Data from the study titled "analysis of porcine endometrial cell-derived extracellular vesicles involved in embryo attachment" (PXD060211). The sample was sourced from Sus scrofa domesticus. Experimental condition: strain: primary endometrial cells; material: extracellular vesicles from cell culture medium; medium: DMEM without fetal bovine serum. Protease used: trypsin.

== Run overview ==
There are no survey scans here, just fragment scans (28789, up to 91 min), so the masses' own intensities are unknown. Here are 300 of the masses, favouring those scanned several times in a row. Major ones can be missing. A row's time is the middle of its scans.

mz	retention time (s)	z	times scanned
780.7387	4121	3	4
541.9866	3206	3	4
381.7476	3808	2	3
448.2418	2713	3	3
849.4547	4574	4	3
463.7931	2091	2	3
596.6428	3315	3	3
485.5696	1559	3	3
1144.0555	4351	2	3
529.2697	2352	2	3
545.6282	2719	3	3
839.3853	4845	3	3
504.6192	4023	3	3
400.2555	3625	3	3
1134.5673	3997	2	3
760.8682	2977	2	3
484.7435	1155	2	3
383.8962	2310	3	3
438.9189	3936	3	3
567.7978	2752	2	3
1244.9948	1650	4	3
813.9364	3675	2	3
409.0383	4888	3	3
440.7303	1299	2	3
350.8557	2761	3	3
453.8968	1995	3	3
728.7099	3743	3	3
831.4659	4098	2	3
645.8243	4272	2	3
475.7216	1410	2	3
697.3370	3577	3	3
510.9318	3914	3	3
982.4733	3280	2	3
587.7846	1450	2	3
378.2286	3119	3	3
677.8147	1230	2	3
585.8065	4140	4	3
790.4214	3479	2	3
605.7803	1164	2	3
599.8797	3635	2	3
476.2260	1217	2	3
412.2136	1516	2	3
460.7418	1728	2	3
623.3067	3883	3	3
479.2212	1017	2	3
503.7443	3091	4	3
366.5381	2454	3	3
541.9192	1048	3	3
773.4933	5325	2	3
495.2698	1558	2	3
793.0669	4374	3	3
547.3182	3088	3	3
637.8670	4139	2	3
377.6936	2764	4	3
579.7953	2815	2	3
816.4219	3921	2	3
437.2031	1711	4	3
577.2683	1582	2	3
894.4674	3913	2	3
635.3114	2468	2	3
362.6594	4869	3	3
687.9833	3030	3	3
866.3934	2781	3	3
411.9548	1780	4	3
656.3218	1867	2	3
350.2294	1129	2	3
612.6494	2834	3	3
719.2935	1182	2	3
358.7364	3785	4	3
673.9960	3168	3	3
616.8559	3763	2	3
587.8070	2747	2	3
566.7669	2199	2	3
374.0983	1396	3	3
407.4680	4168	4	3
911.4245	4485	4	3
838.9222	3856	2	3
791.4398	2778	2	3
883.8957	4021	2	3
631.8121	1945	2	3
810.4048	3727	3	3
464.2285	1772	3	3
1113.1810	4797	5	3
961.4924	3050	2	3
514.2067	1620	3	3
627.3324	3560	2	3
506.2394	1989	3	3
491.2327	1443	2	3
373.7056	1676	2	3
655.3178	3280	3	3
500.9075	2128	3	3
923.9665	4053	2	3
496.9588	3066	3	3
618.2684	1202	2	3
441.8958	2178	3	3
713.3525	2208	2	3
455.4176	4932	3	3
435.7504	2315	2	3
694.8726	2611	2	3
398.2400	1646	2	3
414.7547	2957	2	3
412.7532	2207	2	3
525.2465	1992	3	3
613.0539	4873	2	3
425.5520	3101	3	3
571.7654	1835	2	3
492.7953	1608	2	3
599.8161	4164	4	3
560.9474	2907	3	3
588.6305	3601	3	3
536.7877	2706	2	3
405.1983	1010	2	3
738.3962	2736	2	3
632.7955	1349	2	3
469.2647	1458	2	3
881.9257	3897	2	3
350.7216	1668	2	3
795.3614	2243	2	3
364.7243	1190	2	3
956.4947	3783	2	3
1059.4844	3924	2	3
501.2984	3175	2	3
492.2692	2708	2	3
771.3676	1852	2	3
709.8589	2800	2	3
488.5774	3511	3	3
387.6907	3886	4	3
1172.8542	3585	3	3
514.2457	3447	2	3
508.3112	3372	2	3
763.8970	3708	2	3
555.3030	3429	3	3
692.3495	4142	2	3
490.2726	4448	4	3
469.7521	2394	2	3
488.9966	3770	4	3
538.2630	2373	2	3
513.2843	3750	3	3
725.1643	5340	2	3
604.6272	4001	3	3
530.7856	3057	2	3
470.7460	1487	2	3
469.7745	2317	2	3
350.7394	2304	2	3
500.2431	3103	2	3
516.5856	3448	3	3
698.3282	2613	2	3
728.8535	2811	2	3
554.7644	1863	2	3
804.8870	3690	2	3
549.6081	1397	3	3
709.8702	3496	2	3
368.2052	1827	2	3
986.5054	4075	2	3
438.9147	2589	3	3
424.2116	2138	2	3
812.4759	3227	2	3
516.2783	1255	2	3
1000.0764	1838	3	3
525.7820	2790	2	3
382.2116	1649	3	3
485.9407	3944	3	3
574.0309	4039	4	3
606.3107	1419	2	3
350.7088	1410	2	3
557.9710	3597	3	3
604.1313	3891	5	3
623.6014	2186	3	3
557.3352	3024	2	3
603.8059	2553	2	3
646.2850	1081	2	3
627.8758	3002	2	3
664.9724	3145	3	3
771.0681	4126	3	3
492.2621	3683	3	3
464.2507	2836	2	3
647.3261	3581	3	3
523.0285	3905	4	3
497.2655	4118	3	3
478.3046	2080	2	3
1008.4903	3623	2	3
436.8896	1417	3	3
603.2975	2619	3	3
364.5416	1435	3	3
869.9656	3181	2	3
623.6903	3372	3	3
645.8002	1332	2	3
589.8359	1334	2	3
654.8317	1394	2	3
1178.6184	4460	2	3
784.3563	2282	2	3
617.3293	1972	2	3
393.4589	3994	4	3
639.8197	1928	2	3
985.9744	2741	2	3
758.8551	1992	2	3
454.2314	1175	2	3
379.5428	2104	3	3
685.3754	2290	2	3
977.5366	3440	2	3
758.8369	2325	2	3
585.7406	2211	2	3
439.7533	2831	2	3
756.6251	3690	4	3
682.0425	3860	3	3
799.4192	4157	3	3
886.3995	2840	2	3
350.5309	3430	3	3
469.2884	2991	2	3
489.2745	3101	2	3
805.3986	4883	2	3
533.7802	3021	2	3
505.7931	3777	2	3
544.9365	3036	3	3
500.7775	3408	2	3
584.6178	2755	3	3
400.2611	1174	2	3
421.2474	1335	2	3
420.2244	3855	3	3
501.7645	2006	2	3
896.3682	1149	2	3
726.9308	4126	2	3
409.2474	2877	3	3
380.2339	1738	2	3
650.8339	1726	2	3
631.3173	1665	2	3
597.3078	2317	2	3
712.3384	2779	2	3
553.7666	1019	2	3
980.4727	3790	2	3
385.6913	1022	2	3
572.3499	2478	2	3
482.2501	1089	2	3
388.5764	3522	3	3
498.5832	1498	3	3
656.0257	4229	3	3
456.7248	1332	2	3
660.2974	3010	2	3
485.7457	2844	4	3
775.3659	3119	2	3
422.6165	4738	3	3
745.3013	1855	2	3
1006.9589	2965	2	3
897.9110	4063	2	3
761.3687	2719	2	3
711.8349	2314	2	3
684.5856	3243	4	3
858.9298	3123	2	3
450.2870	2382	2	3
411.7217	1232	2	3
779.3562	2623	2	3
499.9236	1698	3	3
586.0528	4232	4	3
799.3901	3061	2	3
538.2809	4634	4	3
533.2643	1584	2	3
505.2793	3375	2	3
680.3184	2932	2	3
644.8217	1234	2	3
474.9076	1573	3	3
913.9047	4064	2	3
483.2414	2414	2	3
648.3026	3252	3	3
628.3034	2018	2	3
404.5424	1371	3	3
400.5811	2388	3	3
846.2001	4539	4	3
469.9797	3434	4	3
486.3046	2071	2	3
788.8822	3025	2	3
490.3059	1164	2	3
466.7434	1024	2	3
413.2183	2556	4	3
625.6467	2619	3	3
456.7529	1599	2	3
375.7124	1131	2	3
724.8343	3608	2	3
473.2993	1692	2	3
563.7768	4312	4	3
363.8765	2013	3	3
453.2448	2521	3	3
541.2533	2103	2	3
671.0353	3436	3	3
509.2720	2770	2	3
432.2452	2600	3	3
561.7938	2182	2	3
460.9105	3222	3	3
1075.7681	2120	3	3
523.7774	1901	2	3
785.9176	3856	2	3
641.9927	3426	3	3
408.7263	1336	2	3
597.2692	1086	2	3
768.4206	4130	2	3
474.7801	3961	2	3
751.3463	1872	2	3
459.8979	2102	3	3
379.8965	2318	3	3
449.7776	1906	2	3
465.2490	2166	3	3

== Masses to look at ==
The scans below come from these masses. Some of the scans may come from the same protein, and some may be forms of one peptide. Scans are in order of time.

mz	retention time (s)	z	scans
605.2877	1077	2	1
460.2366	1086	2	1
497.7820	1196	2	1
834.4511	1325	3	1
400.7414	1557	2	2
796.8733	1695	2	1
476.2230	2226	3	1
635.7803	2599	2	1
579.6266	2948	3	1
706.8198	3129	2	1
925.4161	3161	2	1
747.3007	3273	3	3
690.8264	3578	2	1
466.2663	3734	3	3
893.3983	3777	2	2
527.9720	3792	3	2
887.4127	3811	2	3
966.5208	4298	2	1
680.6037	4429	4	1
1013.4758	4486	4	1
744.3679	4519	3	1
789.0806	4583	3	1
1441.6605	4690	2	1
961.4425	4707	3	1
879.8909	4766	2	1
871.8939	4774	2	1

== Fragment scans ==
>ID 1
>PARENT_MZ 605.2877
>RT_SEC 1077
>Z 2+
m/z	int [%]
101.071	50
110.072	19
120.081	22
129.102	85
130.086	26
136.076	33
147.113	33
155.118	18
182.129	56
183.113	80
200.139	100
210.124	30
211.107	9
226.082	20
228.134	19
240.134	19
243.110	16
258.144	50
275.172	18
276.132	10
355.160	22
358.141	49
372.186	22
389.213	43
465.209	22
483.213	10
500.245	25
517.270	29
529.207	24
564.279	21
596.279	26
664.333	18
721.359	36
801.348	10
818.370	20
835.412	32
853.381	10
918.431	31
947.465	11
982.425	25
Possible identities:
  QVM(+15.99)NGFQNQK [confident, 99%]
Fragment ions: 200.14 -> a2 | 129.10 -> y1-H2O | 258.14 -> y2-NH3 | 101.07 -> a1 | 358.14 -> b3-NH3 | 389.21 -> y3 | 721.36 -> y6 | 147.11 -> y1 | 835.41 -> y7 | 210.12 -> b2-H2O | 517.27 -> y4 | 130.09 -> y1-NH3 | 596.28 -> parent-H2O^2 | 500.25 -> y4-NH3 | 982.43 -> y8 | 529.21 -> b5-NH3 | 120.08 -> imm F | 372.19 -> y3-NH3 | 818.37 -> y7-NH3 | 228.13 -> b2 | 664.33 -> y5 | 275.17 -> y2 | 243.11 -> int. QN | 483.21 -> y8-NH3^2 | 276.13 -> int. FQ | 211.11 -> b2-NH3

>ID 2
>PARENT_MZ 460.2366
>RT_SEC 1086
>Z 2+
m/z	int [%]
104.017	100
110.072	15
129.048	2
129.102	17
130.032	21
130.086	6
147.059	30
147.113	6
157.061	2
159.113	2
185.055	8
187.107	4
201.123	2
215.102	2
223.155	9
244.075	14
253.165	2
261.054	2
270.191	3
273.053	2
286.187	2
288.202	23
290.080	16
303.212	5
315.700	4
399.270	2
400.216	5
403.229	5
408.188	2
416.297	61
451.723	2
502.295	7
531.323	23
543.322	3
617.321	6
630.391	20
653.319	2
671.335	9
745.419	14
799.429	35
Possible identities:
  C[+71.0371]DVDIRK [probable, 90%]
Fragment ions: 416.30 -> y3 | 147.06 -> a1 | 531.32 -> y4 | 630.39 -> y5 | 129.10 -> y1-H2O | 290.08 -> b2 | 745.42 -> y6 | 147.11 -> y1 | 130.09 -> y1-NH3 | 303.21 -> y2 | 315.70 -> y5^2 | 286.19 -> y2-NH3 | 451.72 -> parent-NH3^2 | 399.27 -> y3-NH3

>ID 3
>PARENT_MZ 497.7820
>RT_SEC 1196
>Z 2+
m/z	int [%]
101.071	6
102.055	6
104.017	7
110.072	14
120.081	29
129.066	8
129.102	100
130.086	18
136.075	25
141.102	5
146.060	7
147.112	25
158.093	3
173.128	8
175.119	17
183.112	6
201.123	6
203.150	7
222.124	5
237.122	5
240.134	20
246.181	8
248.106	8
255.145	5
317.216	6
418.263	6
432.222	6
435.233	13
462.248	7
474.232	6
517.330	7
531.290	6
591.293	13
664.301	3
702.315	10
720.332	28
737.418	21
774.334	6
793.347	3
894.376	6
Possible identities:
  EKGYVTAVK [confident, 99%]
Fragment ions: 129.10 -> y1-H2O | 136.08 -> imm Y | 147.11 -> y1 | 737.42 -> y7 | 240.13 -> b2-H2O | 130.09 -> y1-NH3 | 246.18 -> y2 | 517.33 -> y5 | 201.12 -> y4-NH3^2 | 418.26 -> y4 | 102.06 -> a1 | 317.22 -> y3

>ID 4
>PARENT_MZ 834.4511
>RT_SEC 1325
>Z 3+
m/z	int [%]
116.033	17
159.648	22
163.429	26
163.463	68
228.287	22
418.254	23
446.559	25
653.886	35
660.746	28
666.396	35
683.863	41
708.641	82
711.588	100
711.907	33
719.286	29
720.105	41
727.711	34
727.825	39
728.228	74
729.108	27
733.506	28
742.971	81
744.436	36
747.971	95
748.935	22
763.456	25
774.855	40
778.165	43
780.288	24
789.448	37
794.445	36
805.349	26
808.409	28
Possible identities: unidentified

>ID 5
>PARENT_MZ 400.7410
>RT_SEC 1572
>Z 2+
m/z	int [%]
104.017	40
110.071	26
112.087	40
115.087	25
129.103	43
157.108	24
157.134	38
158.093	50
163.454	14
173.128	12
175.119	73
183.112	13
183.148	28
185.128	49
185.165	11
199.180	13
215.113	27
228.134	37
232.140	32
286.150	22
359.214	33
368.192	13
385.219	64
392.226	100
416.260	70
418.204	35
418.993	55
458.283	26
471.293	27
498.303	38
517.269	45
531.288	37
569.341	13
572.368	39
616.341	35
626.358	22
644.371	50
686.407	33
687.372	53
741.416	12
Possible identities:
  RLDLAGR [likely, 70%]
  RLDIAGR [unlikely, 20%]
  RIDIAGR [unlikely, 10%]
Mass alone cannot separate the I and L versions.
Fragment ions for the first candidate: 392.23 -> parent-NH3^2 | 175.12 -> y1 | 416.26 -> y4 | 385.22 -> b3 | 158.09 -> y1-NH3 | 644.37 -> y6 | 185.13 -> int. LA | 112.09 -> imm R-NH3 | 157.13 -> int. LA-CO | 498.30 -> b4 | 531.29 -> y5 | 232.14 -> y2 | 215.11 -> y2-NH3 | 157.11 -> y1-H2O | 286.15 -> y3-NH3 | 626.36 -> b6 | 368.19 -> b3-NH3 | 569.34 -> b5

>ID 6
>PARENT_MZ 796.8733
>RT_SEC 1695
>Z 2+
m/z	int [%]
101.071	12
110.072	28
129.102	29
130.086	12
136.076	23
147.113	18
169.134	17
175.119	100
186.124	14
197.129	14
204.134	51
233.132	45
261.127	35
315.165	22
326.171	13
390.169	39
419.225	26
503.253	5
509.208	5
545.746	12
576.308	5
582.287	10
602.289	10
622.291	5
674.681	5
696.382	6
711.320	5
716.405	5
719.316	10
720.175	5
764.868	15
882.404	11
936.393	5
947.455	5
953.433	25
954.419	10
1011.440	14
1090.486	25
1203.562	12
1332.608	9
Possible identities:
  M(+15.99)IELHNQEYSQGK [confident, 99%]
Fragment ions: 204.13 -> y2 | 233.13 -> a2 | 390.17 -> b3 | 261.13 -> b2 | 129.10 -> y1-H2O | 110.07 -> imm H | 419.23 -> y4 | 1090.49 -> y9 | 953.43 -> y8 | 136.08 -> imm Y | 315.17 -> y3-NH3 | 147.11 -> y1 | 764.87 -> parent-CH4SO^2 | 1011.44 -> b8 | 197.13 -> b2-CH4SO | 186.12 -> y2-H2O | 326.17 -> b3-CH4SO | 101.07 -> imm Q | 1203.56 -> y10 | 545.75 -> y9^2 | 130.09 -> y1-NH3 | 882.40 -> b7 | 582.29 -> y5 | 602.29 -> y10^2 | 1332.61 -> y11 | 947.46 -> b8-CH4SO | 576.31 -> b5-CH4SO | 711.32 -> y6 | 622.29 -> b5-H2O | 509.21 -> int. HNQE | 936.39 -> y8-NH3 | 503.25 -> b4

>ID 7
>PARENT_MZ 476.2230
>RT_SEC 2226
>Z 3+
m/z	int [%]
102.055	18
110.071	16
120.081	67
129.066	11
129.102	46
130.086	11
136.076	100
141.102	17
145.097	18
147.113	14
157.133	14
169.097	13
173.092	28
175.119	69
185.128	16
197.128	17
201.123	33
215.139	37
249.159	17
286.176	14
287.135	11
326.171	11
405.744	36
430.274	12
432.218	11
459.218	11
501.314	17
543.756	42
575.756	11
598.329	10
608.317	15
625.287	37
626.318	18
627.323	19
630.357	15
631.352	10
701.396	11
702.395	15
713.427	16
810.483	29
Possible identities:
  LYGM(+15.99)NEEGWRR [possible, 60%]
Fragment ions: 136.08 -> imm Y | 175.12 -> y1 | 543.76 -> y9-CH4SO^2 | 102.06 -> imm E | 249.16 -> a2 | 575.76 -> y9^2

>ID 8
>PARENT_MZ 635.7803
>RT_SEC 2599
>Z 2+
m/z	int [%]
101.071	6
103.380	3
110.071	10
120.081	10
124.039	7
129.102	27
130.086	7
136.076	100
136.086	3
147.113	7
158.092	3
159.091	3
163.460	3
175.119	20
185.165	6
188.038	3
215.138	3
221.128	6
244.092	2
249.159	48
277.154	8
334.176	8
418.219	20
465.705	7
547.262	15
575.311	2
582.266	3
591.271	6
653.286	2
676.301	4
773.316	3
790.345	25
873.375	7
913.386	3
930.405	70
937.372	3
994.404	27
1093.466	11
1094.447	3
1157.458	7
Possible identities:
  LYGM(+15.99)NEEGWR [confident, 99%]
Fragment ions: 136.08 -> imm Y | 930.41 -> y8-CH4SO | 249.16 -> a2 | 994.40 -> y8 | 790.35 -> y6 | 418.22 -> y3 | 175.12 -> y1 | 547.26 -> y4 | 1093.47 -> y9-CH4SO | 334.18 -> b3 | 277.15 -> b2 | 1157.46 -> y9 | 676.30 -> y5 | 158.09 -> y1-NH3 | 773.32 -> y6-NH3 | 159.09 -> imm W | 244.09 -> int. NE

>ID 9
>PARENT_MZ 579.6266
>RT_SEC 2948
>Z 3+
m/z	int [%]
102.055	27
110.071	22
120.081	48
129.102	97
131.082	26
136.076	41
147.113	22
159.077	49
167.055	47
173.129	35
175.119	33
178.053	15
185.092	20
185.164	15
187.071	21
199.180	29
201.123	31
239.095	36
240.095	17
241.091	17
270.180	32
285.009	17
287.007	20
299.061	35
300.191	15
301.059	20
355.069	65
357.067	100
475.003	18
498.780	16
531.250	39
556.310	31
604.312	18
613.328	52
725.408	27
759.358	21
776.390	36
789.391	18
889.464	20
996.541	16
Possible identities:
  TGEEIFGTIGM(+15.99)RPNAK [likely, 65%]
Fragment ions: 129.10 -> y1-H2O | 159.08 -> b2 | 120.08 -> imm F | 201.12 -> y2-NH3 | 102.06 -> imm E | 725.41 -> y7-CH4SO | 131.08 -> a2 | 147.11 -> y1 | 604.31 -> y11^2 | 789.39 -> y7

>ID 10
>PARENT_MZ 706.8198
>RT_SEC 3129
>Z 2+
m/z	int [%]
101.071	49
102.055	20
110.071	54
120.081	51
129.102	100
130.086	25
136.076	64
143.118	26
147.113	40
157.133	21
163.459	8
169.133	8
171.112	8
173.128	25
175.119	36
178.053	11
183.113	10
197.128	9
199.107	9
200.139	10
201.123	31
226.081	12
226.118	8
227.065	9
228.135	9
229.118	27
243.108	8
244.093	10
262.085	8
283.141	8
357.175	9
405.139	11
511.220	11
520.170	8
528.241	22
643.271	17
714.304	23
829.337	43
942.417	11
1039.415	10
Possible identities:
  LDQNLDADW(+31.99)YK [probable, 90%]
Fragment ions: 129.10 -> y1-H2O | 136.08 -> imm Y | 101.07 -> imm Q | 829.34 -> y6 | 147.11 -> y1 | 201.12 -> a2 | 229.12 -> b2 | 130.09 -> y1-NH3 | 714.30 -> y5 | 528.24 -> y3 | 643.27 -> y4 | 511.22 -> y3-NH3 | 942.42 -> y7 | 405.14 -> int. ADW(+31.99) | 357.18 -> b3 | 520.17 -> int. DADW(+31.99)

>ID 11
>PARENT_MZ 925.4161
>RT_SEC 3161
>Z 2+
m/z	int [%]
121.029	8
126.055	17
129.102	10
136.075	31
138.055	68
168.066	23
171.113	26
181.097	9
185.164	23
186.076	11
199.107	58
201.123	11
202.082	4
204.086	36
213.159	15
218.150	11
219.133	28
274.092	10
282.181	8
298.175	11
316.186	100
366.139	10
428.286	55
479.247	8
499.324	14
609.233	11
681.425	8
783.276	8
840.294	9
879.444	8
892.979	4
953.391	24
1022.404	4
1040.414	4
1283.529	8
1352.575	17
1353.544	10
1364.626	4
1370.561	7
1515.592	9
Possible identities:
  DQNNHC[+71.0371]GISTAASYPTV with an M+1 precursor [probable, 90%]
Fragment ions: 316.19 -> y3 | 136.08 -> imm Y | 219.13 -> y2 | 953.39 -> b8 | 1352.58 -> b13-H2O | 609.23 -> b5 | 298.18 -> y3-H2O | 201.12 -> y2-H2O | 1353.54 -> b13-NH3 | 1515.59 -> b14-H2O | 840.29 -> b7 | 783.28 -> b6 | 479.25 -> y4 | 1283.53 -> b12 | 1370.56 -> b13 | 1040.41 -> b9 | 1022.40 -> b9-H2O

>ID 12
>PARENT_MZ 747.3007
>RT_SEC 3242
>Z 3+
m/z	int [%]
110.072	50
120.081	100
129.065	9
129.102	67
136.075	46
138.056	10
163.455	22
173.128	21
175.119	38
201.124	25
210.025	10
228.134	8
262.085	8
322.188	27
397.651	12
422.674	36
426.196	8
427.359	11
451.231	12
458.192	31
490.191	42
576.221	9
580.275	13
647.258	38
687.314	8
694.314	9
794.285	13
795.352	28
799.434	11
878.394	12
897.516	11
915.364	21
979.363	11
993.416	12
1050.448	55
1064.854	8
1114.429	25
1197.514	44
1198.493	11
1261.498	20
Possible identities:
  HGFSMAM(+31.99)NAFGDM(+15.99)TNEEFR [possible, 55%]
  HGFSM(+31.99)AMNAFGDM(+15.99)TNEEFR [unlikely, 35%]
The fragments leave the site open.
Fragment ions for the first candidate: 120.08 -> imm F | 1050.45 -> y9-CH4SO | 110.07 -> imm H | 1197.51 -> y10-CH4SO | 490.19 -> b9^2 | 175.12 -> y1 | 795.35 -> y6 | 322.19 -> y2 | 1114.43 -> y9 | 1261.50 -> y10 | 580.28 -> y4 | 794.29 -> b7 | 878.39 -> y7-CH4SO | 397.65 -> b7^2 | 451.23 -> y3 | 979.36 -> b9 | 694.31 -> y5

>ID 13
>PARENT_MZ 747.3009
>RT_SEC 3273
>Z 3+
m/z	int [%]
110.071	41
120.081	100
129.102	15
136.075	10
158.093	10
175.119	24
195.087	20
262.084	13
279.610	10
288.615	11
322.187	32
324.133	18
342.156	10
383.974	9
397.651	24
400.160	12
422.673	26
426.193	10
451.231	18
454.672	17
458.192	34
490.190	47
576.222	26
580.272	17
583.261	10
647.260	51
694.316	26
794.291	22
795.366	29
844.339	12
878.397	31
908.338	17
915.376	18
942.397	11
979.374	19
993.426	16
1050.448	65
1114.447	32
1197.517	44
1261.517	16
Possible identities:
  HGFSM(+31.99)AMNAFGDM(+15.99)TNEEFR [possible, 50%]
  HGFSMAM(+31.99)NAFGDM(+15.99)TNEEFR [possible, 40%]
The fragments leave the site open.
Fragment ions for the first candidate: 120.08 -> imm F | 1050.45 -> y9-CH4SO | 490.19 -> b9^2 | 1197.52 -> y10-CH4SO | 110.07 -> imm H | 1114.45 -> y9 | 322.19 -> y2 | 878.40 -> y7-CH4SO | 795.37 -> y6 | 694.32 -> y5 | 397.65 -> b7^2 | 175.12 -> y1 | 794.29 -> b7 | 195.09 -> b2 | 979.37 -> b9 | 451.23 -> y3 | 908.34 -> b8 | 454.67 -> b8^2 | 580.27 -> y4 | 1261.52 -> y10 | 993.43 -> y8-CH4SO | 942.40 -> y7 | 158.09 -> y1-NH3 | 342.16 -> b3

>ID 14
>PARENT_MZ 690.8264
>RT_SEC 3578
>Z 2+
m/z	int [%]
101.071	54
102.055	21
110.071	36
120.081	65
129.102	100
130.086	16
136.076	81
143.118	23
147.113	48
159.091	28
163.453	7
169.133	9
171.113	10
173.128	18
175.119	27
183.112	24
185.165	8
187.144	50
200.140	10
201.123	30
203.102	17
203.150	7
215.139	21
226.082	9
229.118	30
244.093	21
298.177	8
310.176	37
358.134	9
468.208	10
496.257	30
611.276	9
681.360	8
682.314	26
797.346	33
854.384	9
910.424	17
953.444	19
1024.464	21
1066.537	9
Relative to scan 10, the neutral mass is about 31.99 Da lighter. The peaks in common include that scan's b2 and y1. Shifted by that mass: that scan's y3 to 496.26, y4 to 611.28, y5 to 682.31, y6 to 797.35, y7 to 910.42.
Possible identities:
  LDQNLDADWYK [confident, 99%]
Fragment ions: 129.10 -> y1-H2O | 136.08 -> imm Y | 101.07 -> imm Q | 147.11 -> y1 | 310.18 -> y2 | 797.35 -> y6 | 201.12 -> a2 | 229.12 -> b2 | 496.26 -> y3 | 159.09 -> imm W | 682.31 -> y5 | 1024.46 -> y8 | 910.42 -> y7 | 130.09 -> y1-NH3 | 358.13 -> int. DQN | 611.28 -> y4

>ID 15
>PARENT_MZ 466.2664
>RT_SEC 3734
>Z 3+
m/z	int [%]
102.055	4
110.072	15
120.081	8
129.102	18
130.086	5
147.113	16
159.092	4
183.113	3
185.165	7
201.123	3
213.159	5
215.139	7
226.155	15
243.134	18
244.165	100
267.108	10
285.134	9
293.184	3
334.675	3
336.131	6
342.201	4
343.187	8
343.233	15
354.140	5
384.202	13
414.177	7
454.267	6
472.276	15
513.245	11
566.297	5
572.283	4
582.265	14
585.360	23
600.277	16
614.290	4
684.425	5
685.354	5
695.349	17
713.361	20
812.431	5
Possible identities:
  VFHESLVLEVPK [confident, 99%]
Fragment ions: 244.17 -> y2 | 585.36 -> y5 | 713.36 -> b6 | 129.10 -> y1-H2O | 243.13 -> int. LE | 695.35 -> b6-H2O | 600.28 -> b5 | 147.11 -> y1 | 226.16 -> y2-H2O | 110.07 -> imm H | 343.23 -> y3 | 472.28 -> y4 | 582.27 -> b5-H2O | 384.20 -> b3 | 513.25 -> b4 | 267.11 -> int. HE | 285.13 -> int. FH | 120.08 -> imm F | 185.17 -> int. LV-CO | 215.14 -> int. LE-CO | 414.18 -> int. FHE | 454.27 -> y4-H2O | 336.13 -> int. HES-H2O | 354.14 -> int. HES | 130.09 -> y1-NH3 | 213.16 -> int. LV | 812.43 -> b7 | 684.43 -> y6 | 102.06 -> imm E | 342.20 -> int. VLE | 572.28 -> a5 | 201.12 -> int. SL | 293.18 -> y5^2 | 183.11 -> int. SL-H2O

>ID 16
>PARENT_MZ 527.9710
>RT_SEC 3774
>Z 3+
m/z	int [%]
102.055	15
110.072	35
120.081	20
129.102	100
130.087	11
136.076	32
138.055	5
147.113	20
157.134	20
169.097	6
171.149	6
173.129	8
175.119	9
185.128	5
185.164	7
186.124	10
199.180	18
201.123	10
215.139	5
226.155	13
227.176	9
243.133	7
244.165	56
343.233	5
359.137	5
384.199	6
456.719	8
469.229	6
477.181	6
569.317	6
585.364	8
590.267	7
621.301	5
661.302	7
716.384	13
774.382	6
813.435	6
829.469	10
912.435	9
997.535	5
Against scan 15, the neutral mass is about 185.11 Da heavier. Shared peaks include scan 15's y1, y2, y3 and y5. Shifted by that mass: scan 15's b3 to 569.32 (b5 here), b7 to 997.54 (b9 here).
Possible identities:
  GKVFHESLVLEVPK [probable, 90%]
Fragment ions: 129.10 -> y1-H2O | 244.17 -> y2 | 110.07 -> imm H | 120.08 -> imm F | 147.11 -> y1 | 102.06 -> imm E | 226.16 -> y2-H2O | 130.09 -> y1-NH3 | 186.12 -> b2 | 585.36 -> y5 | 384.20 -> b7-H2O^2 | 169.10 -> b2-NH3 | 569.32 -> b5 | 997.54 -> b9 | 343.23 -> y3

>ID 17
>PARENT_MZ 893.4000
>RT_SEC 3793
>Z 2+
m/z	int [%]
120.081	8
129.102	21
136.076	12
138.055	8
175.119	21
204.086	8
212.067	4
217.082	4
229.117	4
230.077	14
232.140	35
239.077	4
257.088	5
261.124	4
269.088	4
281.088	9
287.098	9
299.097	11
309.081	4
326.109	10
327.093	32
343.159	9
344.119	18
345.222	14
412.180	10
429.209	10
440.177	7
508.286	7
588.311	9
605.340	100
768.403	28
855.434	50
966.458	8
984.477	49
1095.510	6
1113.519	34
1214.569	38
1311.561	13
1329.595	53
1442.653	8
Possible identities:
  DNGGLDTEESYPYLGR [confident, 99%]
Fragment ions: 605.34 -> y5 | 1329.60 -> y11 | 855.43 -> y7 | 984.48 -> y8 | 1214.57 -> y10 | 232.14 -> y2 | 1113.52 -> y9 | 327.09 -> b4-NH3 | 768.40 -> y6 | 175.12 -> y1 | 344.12 -> b4 | 345.22 -> y3 | 230.08 -> b2 | 136.08 -> imm Y | 326.11 -> b4-H2O | 287.10 -> b3 | 588.31 -> y5-NH3 | 343.16 -> int. GGLD | 966.46 -> y8-H2O | 440.18 -> b5-NH3 | 508.29 -> y4 | 1095.51 -> y9-H2O | 217.08 -> int. DT | 269.09 -> b3-H2O | 261.12 -> int. YP | 212.07 -> b2-H2O | 229.12 -> int. LD

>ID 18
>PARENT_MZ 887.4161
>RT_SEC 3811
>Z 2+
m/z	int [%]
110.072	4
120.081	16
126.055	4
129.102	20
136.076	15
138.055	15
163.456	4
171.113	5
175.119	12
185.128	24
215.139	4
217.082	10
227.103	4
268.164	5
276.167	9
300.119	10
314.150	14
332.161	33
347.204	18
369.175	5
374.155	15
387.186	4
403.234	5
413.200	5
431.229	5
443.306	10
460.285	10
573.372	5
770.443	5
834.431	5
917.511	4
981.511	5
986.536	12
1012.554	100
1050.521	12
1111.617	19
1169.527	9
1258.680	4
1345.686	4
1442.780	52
Possible identities: no peptide assigned

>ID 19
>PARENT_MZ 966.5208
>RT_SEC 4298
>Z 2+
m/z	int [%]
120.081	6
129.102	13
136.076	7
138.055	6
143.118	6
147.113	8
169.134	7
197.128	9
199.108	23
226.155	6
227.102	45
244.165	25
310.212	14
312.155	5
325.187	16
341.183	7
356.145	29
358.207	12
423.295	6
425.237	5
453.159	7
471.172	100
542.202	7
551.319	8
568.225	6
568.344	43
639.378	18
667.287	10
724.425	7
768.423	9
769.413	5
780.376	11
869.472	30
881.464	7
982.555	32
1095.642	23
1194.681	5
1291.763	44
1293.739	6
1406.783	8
Possible identities:
  VAPEES(+27.99)PVLLTEAPLNPK [possible, 60%]
  (+27.99)-VAPEESPVLLTEAPLNPK [unlikely, 25%]
The fragments leave the site open.
Fragment ions for the first candidate: 471.17 -> int. PEES(+27.99) | 227.10 -> int. PE | 1291.76 -> y12 | 568.34 -> y5 | 982.56 -> y9 | 869.47 -> y8 | 356.15 -> int. PEE | 244.17 -> y2 | 199.11 -> int. PE-CO | 1095.64 -> y10 | 639.38 -> y6 | 325.19 -> int. PLN | 310.21 -> int. PVL | 129.10 -> y1-H2O | 358.21 -> y3 | 768.42 -> y7 | 197.13 -> int. PV | 551.32 -> y5-NH3 | 1406.78 -> y13 | 147.11 -> y1 | 169.13 -> int. PV-CO | 881.46 -> y16^2 | 341.18 -> y3-NH3 | 423.30 -> int. PVLL | 143.12 -> a2 | 226.16 -> y2-H2O | 568.23 -> int. PEES(+27.99)P | 312.16 -> int. S(+27.99)PV | 425.24 -> int. S(+27.99)PVL

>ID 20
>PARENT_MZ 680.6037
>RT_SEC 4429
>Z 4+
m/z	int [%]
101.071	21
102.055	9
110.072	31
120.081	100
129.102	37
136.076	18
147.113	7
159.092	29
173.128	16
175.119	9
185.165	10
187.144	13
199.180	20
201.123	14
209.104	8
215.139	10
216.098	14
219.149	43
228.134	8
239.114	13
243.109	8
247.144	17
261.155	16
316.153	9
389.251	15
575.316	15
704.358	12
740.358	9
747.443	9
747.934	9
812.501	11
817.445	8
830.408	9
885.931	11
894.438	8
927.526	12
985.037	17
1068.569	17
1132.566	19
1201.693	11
Possible identities:
  VFTNQELVQAFTHAPAM(+15.99)LEADKGGK with an M+1 precursor [likely, 80%]
  VFTN(+0.98)QELVQAFTHAPAM(+15.99)LEADKGGK [unlikely, 5%]
A deamidated peptide is hard to tell from a heavier isotope of the unmodified one.
Fragment ions for the first candidate: 120.08 -> imm F | 219.15 -> a2 | 129.10 -> y1-H2O | 110.07 -> imm H | 101.07 -> imm Q | 1132.57 -> y11 | 1068.57 -> y11-CH4SO | 247.14 -> b2 | 261.16 -> y3 | 575.32 -> y6 | 389.25 -> y4 | 216.10 -> int. TN | 239.11 -> int. TH | 704.36 -> y7 | 885.93 -> y17-NH3^2 | 830.41 -> y16^2 | 102.06 -> imm E | 894.44 -> y17^2 | 817.45 -> y8 | 243.11 -> int. NQ | 209.10 -> int. HA | 228.13 -> int. VQ | 147.11 -> y1

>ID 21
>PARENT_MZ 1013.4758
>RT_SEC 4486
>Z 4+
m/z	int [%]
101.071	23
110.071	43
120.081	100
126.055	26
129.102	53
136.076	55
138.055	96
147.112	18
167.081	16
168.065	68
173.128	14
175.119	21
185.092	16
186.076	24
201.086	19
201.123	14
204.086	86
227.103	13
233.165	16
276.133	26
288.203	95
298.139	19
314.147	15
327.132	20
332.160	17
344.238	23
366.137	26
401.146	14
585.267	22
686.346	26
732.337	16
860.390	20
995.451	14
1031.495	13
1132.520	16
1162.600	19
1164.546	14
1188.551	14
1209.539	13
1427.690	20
Possible identities:
  C[+71.0371]PEALFQPSFLGMESC[+71.0371]GIHETTFNSIM[+15.9949]KC[+71.0371]DVDIR with an M+3 precursor [possible, 45%]
  C[+71.0371]PEALFQPSFLGM[+15.9949]ESC[+71.0371]GIHETTFNSIMKC[+71.0371]DVDIR with an M+3 precursor [unlikely, 15%]
The fragments leave the site open.
Fragment ions for the first candidate: 120.08 -> imm F | 288.20 -> y2 | 110.07 -> imm H | 686.35 -> int. PEALFQ | 101.07 -> imm Q | 585.27 -> b5 | 175.12 -> y1 | 860.39 -> b7 | 298.14 -> int. PEA | 332.16 -> int. PSF | 732.34 -> b6 | 314.15 -> int. PSF-H2O | 401.15 -> b3

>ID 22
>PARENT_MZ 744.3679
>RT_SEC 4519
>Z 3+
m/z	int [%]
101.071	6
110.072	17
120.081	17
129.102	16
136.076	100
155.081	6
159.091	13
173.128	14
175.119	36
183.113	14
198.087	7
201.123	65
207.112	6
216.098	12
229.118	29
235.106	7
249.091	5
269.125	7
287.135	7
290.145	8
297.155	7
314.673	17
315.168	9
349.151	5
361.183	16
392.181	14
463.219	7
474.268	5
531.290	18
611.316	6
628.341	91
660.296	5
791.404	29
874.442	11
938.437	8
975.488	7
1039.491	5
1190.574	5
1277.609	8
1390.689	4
Possible identities:
  DLYANNVLSGGTTMYPGIADR with an M+3 precursor [possible, 50%]
  DLFANNVLSGGTTM(+15.99)YPGIADR with an M+3 precursor [unlikely, 30%]
  DLFAN(+0.98)NVLSGGTTM(+15.99)YPGIADR with an M+2 precursor [unlikely, 5%]
  DLFANN(+0.98)VLSGGTTM(+15.99)YPGIADR with an M+2 precursor [unlikely, 5%]
Fragment ions for the first candidate: 136.08 -> imm Y | 628.34 -> y6 | 201.12 -> a2 | 175.12 -> y1 | 791.40 -> y7 | 229.12 -> b2 | 531.29 -> y5 | 314.67 -> y6^2 | 361.18 -> y3 | 392.18 -> b3 | 216.10 -> int. GGT | 315.17 -> int. LSGG | 290.15 -> y2 | 235.11 -> int. YA | 198.09 -> int. GGT-H2O | 463.22 -> b4 | 155.08 -> int. PG | 207.11 -> int. YA-CO | 611.32 -> y6-NH3 | 349.15 -> int. YAN | 474.27 -> y4

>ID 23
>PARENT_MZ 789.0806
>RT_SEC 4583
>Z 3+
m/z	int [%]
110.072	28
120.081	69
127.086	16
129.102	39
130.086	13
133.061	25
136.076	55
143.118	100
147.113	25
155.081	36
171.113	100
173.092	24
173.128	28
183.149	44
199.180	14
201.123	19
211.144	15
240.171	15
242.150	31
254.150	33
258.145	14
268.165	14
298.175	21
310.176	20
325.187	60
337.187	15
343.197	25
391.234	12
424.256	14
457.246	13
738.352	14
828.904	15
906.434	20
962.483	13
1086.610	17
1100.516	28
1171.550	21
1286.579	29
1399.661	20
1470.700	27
Possible identities:
  AVATVGPISVAIDAGHSSFQFYK [confident, 99%]
Fragment ions: 143.12 -> a2 | 171.11 -> b2 | 120.08 -> imm F | 325.19 -> b4-H2O | 136.08 -> imm Y | 183.15 -> int. PI-CO | 129.10 -> y1-H2O | 155.08 -> int. GP | 254.15 -> int. VGP | 242.15 -> b3 | 1286.58 -> y11 | 110.07 -> imm H | 173.13 -> int. TV-CO | 1100.52 -> y9 | 1470.70 -> y13 | 343.20 -> b4 | 147.11 -> y1 | 173.09 -> int. AT | 298.18 -> int. PIS | 1171.55 -> y10 | 1399.66 -> y12 | 310.18 -> y2 | 906.43 -> y7 | 201.12 -> int. TV | 127.09 -> int. GP-CO | 828.90 -> y15^2 | 211.14 -> int. PI | 424.26 -> b5-H2O | 268.17 -> int. GPI | 258.15 -> int. TVG | 130.09 -> y1-NH3 | 962.48 -> y18^2 | 457.25 -> y3

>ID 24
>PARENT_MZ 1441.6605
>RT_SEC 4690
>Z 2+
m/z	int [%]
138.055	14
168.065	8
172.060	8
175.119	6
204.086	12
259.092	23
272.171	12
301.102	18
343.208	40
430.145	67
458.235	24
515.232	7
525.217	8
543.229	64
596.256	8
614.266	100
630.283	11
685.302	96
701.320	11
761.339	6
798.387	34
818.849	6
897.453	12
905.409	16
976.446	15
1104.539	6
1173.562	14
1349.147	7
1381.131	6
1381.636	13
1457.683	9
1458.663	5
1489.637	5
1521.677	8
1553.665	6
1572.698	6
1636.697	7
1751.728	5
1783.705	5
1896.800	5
Possible identities:
  [+42.0106]-MC[+71.0371]ETTALVC[+71.0371]DNGSGLVKAGFAGDDAPR [probable, 90%]
Fragment ions: 343.21 -> y3 | 458.24 -> y4 | 905.41 -> y9 | 976.45 -> y10 | 272.17 -> y2 | 630.28 -> y6 | 701.32 -> y7 | 1104.54 -> y11 | 175.12 -> y1

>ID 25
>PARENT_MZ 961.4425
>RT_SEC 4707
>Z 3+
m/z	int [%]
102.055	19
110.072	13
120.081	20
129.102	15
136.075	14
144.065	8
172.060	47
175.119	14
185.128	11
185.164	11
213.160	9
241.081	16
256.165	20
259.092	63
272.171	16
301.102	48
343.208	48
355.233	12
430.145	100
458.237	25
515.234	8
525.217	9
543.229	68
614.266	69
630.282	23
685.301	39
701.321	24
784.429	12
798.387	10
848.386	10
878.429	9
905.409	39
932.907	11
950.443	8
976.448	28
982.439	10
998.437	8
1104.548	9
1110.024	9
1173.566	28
The same neutral mass as scan 24, in a different charge state and at about the same time. The peaks in common include that scan's y2, y3, y4, y6, y7, y9, y10 and y11.
Possible identities:
  [+42.0106]-MC[+71.0371]ETTALVC[+71.0371]DNGSGLVKAGFAGDDAPR [probable, 90%]
Fragment ions: 343.21 -> y3 | 905.41 -> y9 | 976.45 -> y10 | 458.24 -> y4 | 701.32 -> y7 | 630.28 -> y6 | 120.08 -> imm F | 102.06 -> imm E | 272.17 -> y2 | 175.12 -> y1 | 848.39 -> y8 | 1104.55 -> y11

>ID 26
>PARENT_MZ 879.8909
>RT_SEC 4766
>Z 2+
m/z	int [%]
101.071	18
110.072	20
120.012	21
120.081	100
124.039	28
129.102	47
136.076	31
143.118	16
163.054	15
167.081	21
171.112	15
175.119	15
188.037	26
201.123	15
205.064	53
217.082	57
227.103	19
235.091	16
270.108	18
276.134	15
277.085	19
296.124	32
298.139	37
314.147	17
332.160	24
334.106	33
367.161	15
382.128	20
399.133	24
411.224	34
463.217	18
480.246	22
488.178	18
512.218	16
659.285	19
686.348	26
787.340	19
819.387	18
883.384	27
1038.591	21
Possible identities:
  C[+71.0371]PESLFQPSFLGM[+15.9949]ES [possible, 55%]
Fragment ions: 120.08 -> imm F | 217.08 -> y2-H2O | 334.11 -> int. GM[+15.9949]E | 883.38 -> y8 | 332.16 -> int. PSF | 382.13 -> y3 | 819.39 -> y8-CH4SO | 488.18 -> b4 | 101.07 -> imm Q | 235.09 -> y2

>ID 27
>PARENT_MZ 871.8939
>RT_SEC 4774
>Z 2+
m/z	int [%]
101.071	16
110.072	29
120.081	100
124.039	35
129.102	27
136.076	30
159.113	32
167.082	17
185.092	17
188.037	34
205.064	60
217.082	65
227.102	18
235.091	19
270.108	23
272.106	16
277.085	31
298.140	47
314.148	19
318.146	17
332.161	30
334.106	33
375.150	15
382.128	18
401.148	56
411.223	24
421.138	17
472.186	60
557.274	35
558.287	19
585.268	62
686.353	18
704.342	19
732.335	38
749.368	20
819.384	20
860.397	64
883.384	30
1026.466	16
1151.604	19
Possible identities:
  C[+71.0371]PEALFQPSFLGM[+15.9949]ES [probable, 90%]
Fragment ions: 120.08 -> imm F | 217.08 -> y2-H2O | 860.40 -> b7 | 585.27 -> b5 | 472.19 -> b4 | 205.06 -> int. GM[+15.9949] | 401.15 -> b3 | 298.14 -> int. PEA | 732.34 -> b6 | 557.27 -> a5 | 334.11 -> int. GM[+15.9949]E | 277.09 -> int. M[+15.9949]E | 883.38 -> y8 | 332.16 -> int. PSF | 411.22 -> int. PEAL | 819.38 -> y8-CH4SO | 314.15 -> int. PSF-H2O | 235.09 -> y2 | 704.34 -> a6 | 558.29 -> int. PEALF | 686.35 -> int. PEALFQ | 227.10 -> int. PE | 382.13 -> y3 | 318.15 -> int. LGM[+15.9949] | 185.09 -> int. PS | 167.08 -> int. PS-H2O | 421.14 -> y4-H2O | 1026.47 -> b9-H2O | 101.07 -> imm Q | 272.11 -> b2 | 375.15 -> y4-CH4SO

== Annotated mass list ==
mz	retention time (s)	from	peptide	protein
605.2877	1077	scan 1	QVM(+15.99)NGFQNQK	CTSL
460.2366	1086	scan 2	C[+71.0371]DVDIRK	ACTB
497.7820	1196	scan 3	EKGYVTAVK	CTSL
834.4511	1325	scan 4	no label	-
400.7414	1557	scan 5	RLDLAGR (I or L uncertain)	ACTB (or a close relative)
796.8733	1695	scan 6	M(+15.99)IELHNQEYSQGK	CTSL
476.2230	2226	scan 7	LYGM(+15.99)NEEGWRR (uncertain)	CTSL, if the peptide is right
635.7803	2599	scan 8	LYGM(+15.99)NEEGWR	CTSL
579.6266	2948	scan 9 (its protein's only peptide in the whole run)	TGEEIFGTIGM(+15.99)RPNAK (uncertain)	type I protein arginine methyltransferase (A0A8D0UCD5), if the peptide is right (rests on one peptide)
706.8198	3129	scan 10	LDQNLDADW(+31.99)YK	CTSL
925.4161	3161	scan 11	DQNNHC[+71.0371]GISTAASYPTV with an M+1 precursor	CTSL
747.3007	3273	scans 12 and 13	HGFSMAM(+31.99)NAFGDM(+15.99)TNEEFR (site uncertain)	CTSL
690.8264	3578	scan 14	LDQNLDADWYK	CTSL
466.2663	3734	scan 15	VFHESLVLEVPK	CTSL
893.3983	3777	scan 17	DNGGLDTEESYPYLGR	CTSL
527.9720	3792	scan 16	GKVFHESLVLEVPK	CTSL
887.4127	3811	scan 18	no label	-
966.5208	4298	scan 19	VAPEES(+27.99)PVLLTEAPLNPK (site uncertain)	a variant or close relative of ACTB
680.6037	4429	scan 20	VFTNQELVQAFTHAPAM(+15.99)LEADKGGK with an M+1 precursor (uncertain)	AHSA1
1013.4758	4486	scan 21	C[+71.0371]PEALFQPSFLGMESC[+71.0371]GIHETTFNSIM[+15.9949]KC[+71.0371]DVDIR with an M+3 precursor (only a guess)	ACTB, if the peptide is right
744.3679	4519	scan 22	DLYANNVLSGGTTMYPGIADR with an M+3 precursor (only a guess)	a variant or close relative of ACTB, if the peptide is right
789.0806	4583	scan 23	AVATVGPISVAIDAGHSSFQFYK	CTSL
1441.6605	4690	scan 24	[+42.0106]-MC[+71.0371]ETTALVC[+71.0371]DNGSGLVKAGFAGDDAPR	a variant or close relative of ACTB
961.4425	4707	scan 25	[+42.0106]-MC[+71.0371]ETTALVC[+71.0371]DNGSGLVKAGFAGDDAPR	a variant or close relative of ACTB
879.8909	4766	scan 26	C[+71.0371]PESLFQPSFLGM[+15.9949]ES (uncertain)	a variant or close relative of ACTB, if the peptide is right
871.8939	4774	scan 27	C[+71.0371]PEALFQPSFLGM[+15.9949]ES	ACTB

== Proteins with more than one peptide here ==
- Scans 1, 3, 6, 8, 10, 11, 12, 13, 14, 15, 16, 17 and 23: 11 peptides of Procathepsin L (CTSL, Q28944). These scans cover residues 21-31, 39-48, 58-99, 103-116, 122-130, 192-207, 239-261 and 318-334 of its 334 residues. Scan 7 may belong here too.
- Scans 2, 5, 19, 24, 25 and 27: 5 peptides of Actin, cytoplasmic 1 (ACTB, Q6QAQ1) or of its close relatives. Scans 21, 22 and 26 may belong here too.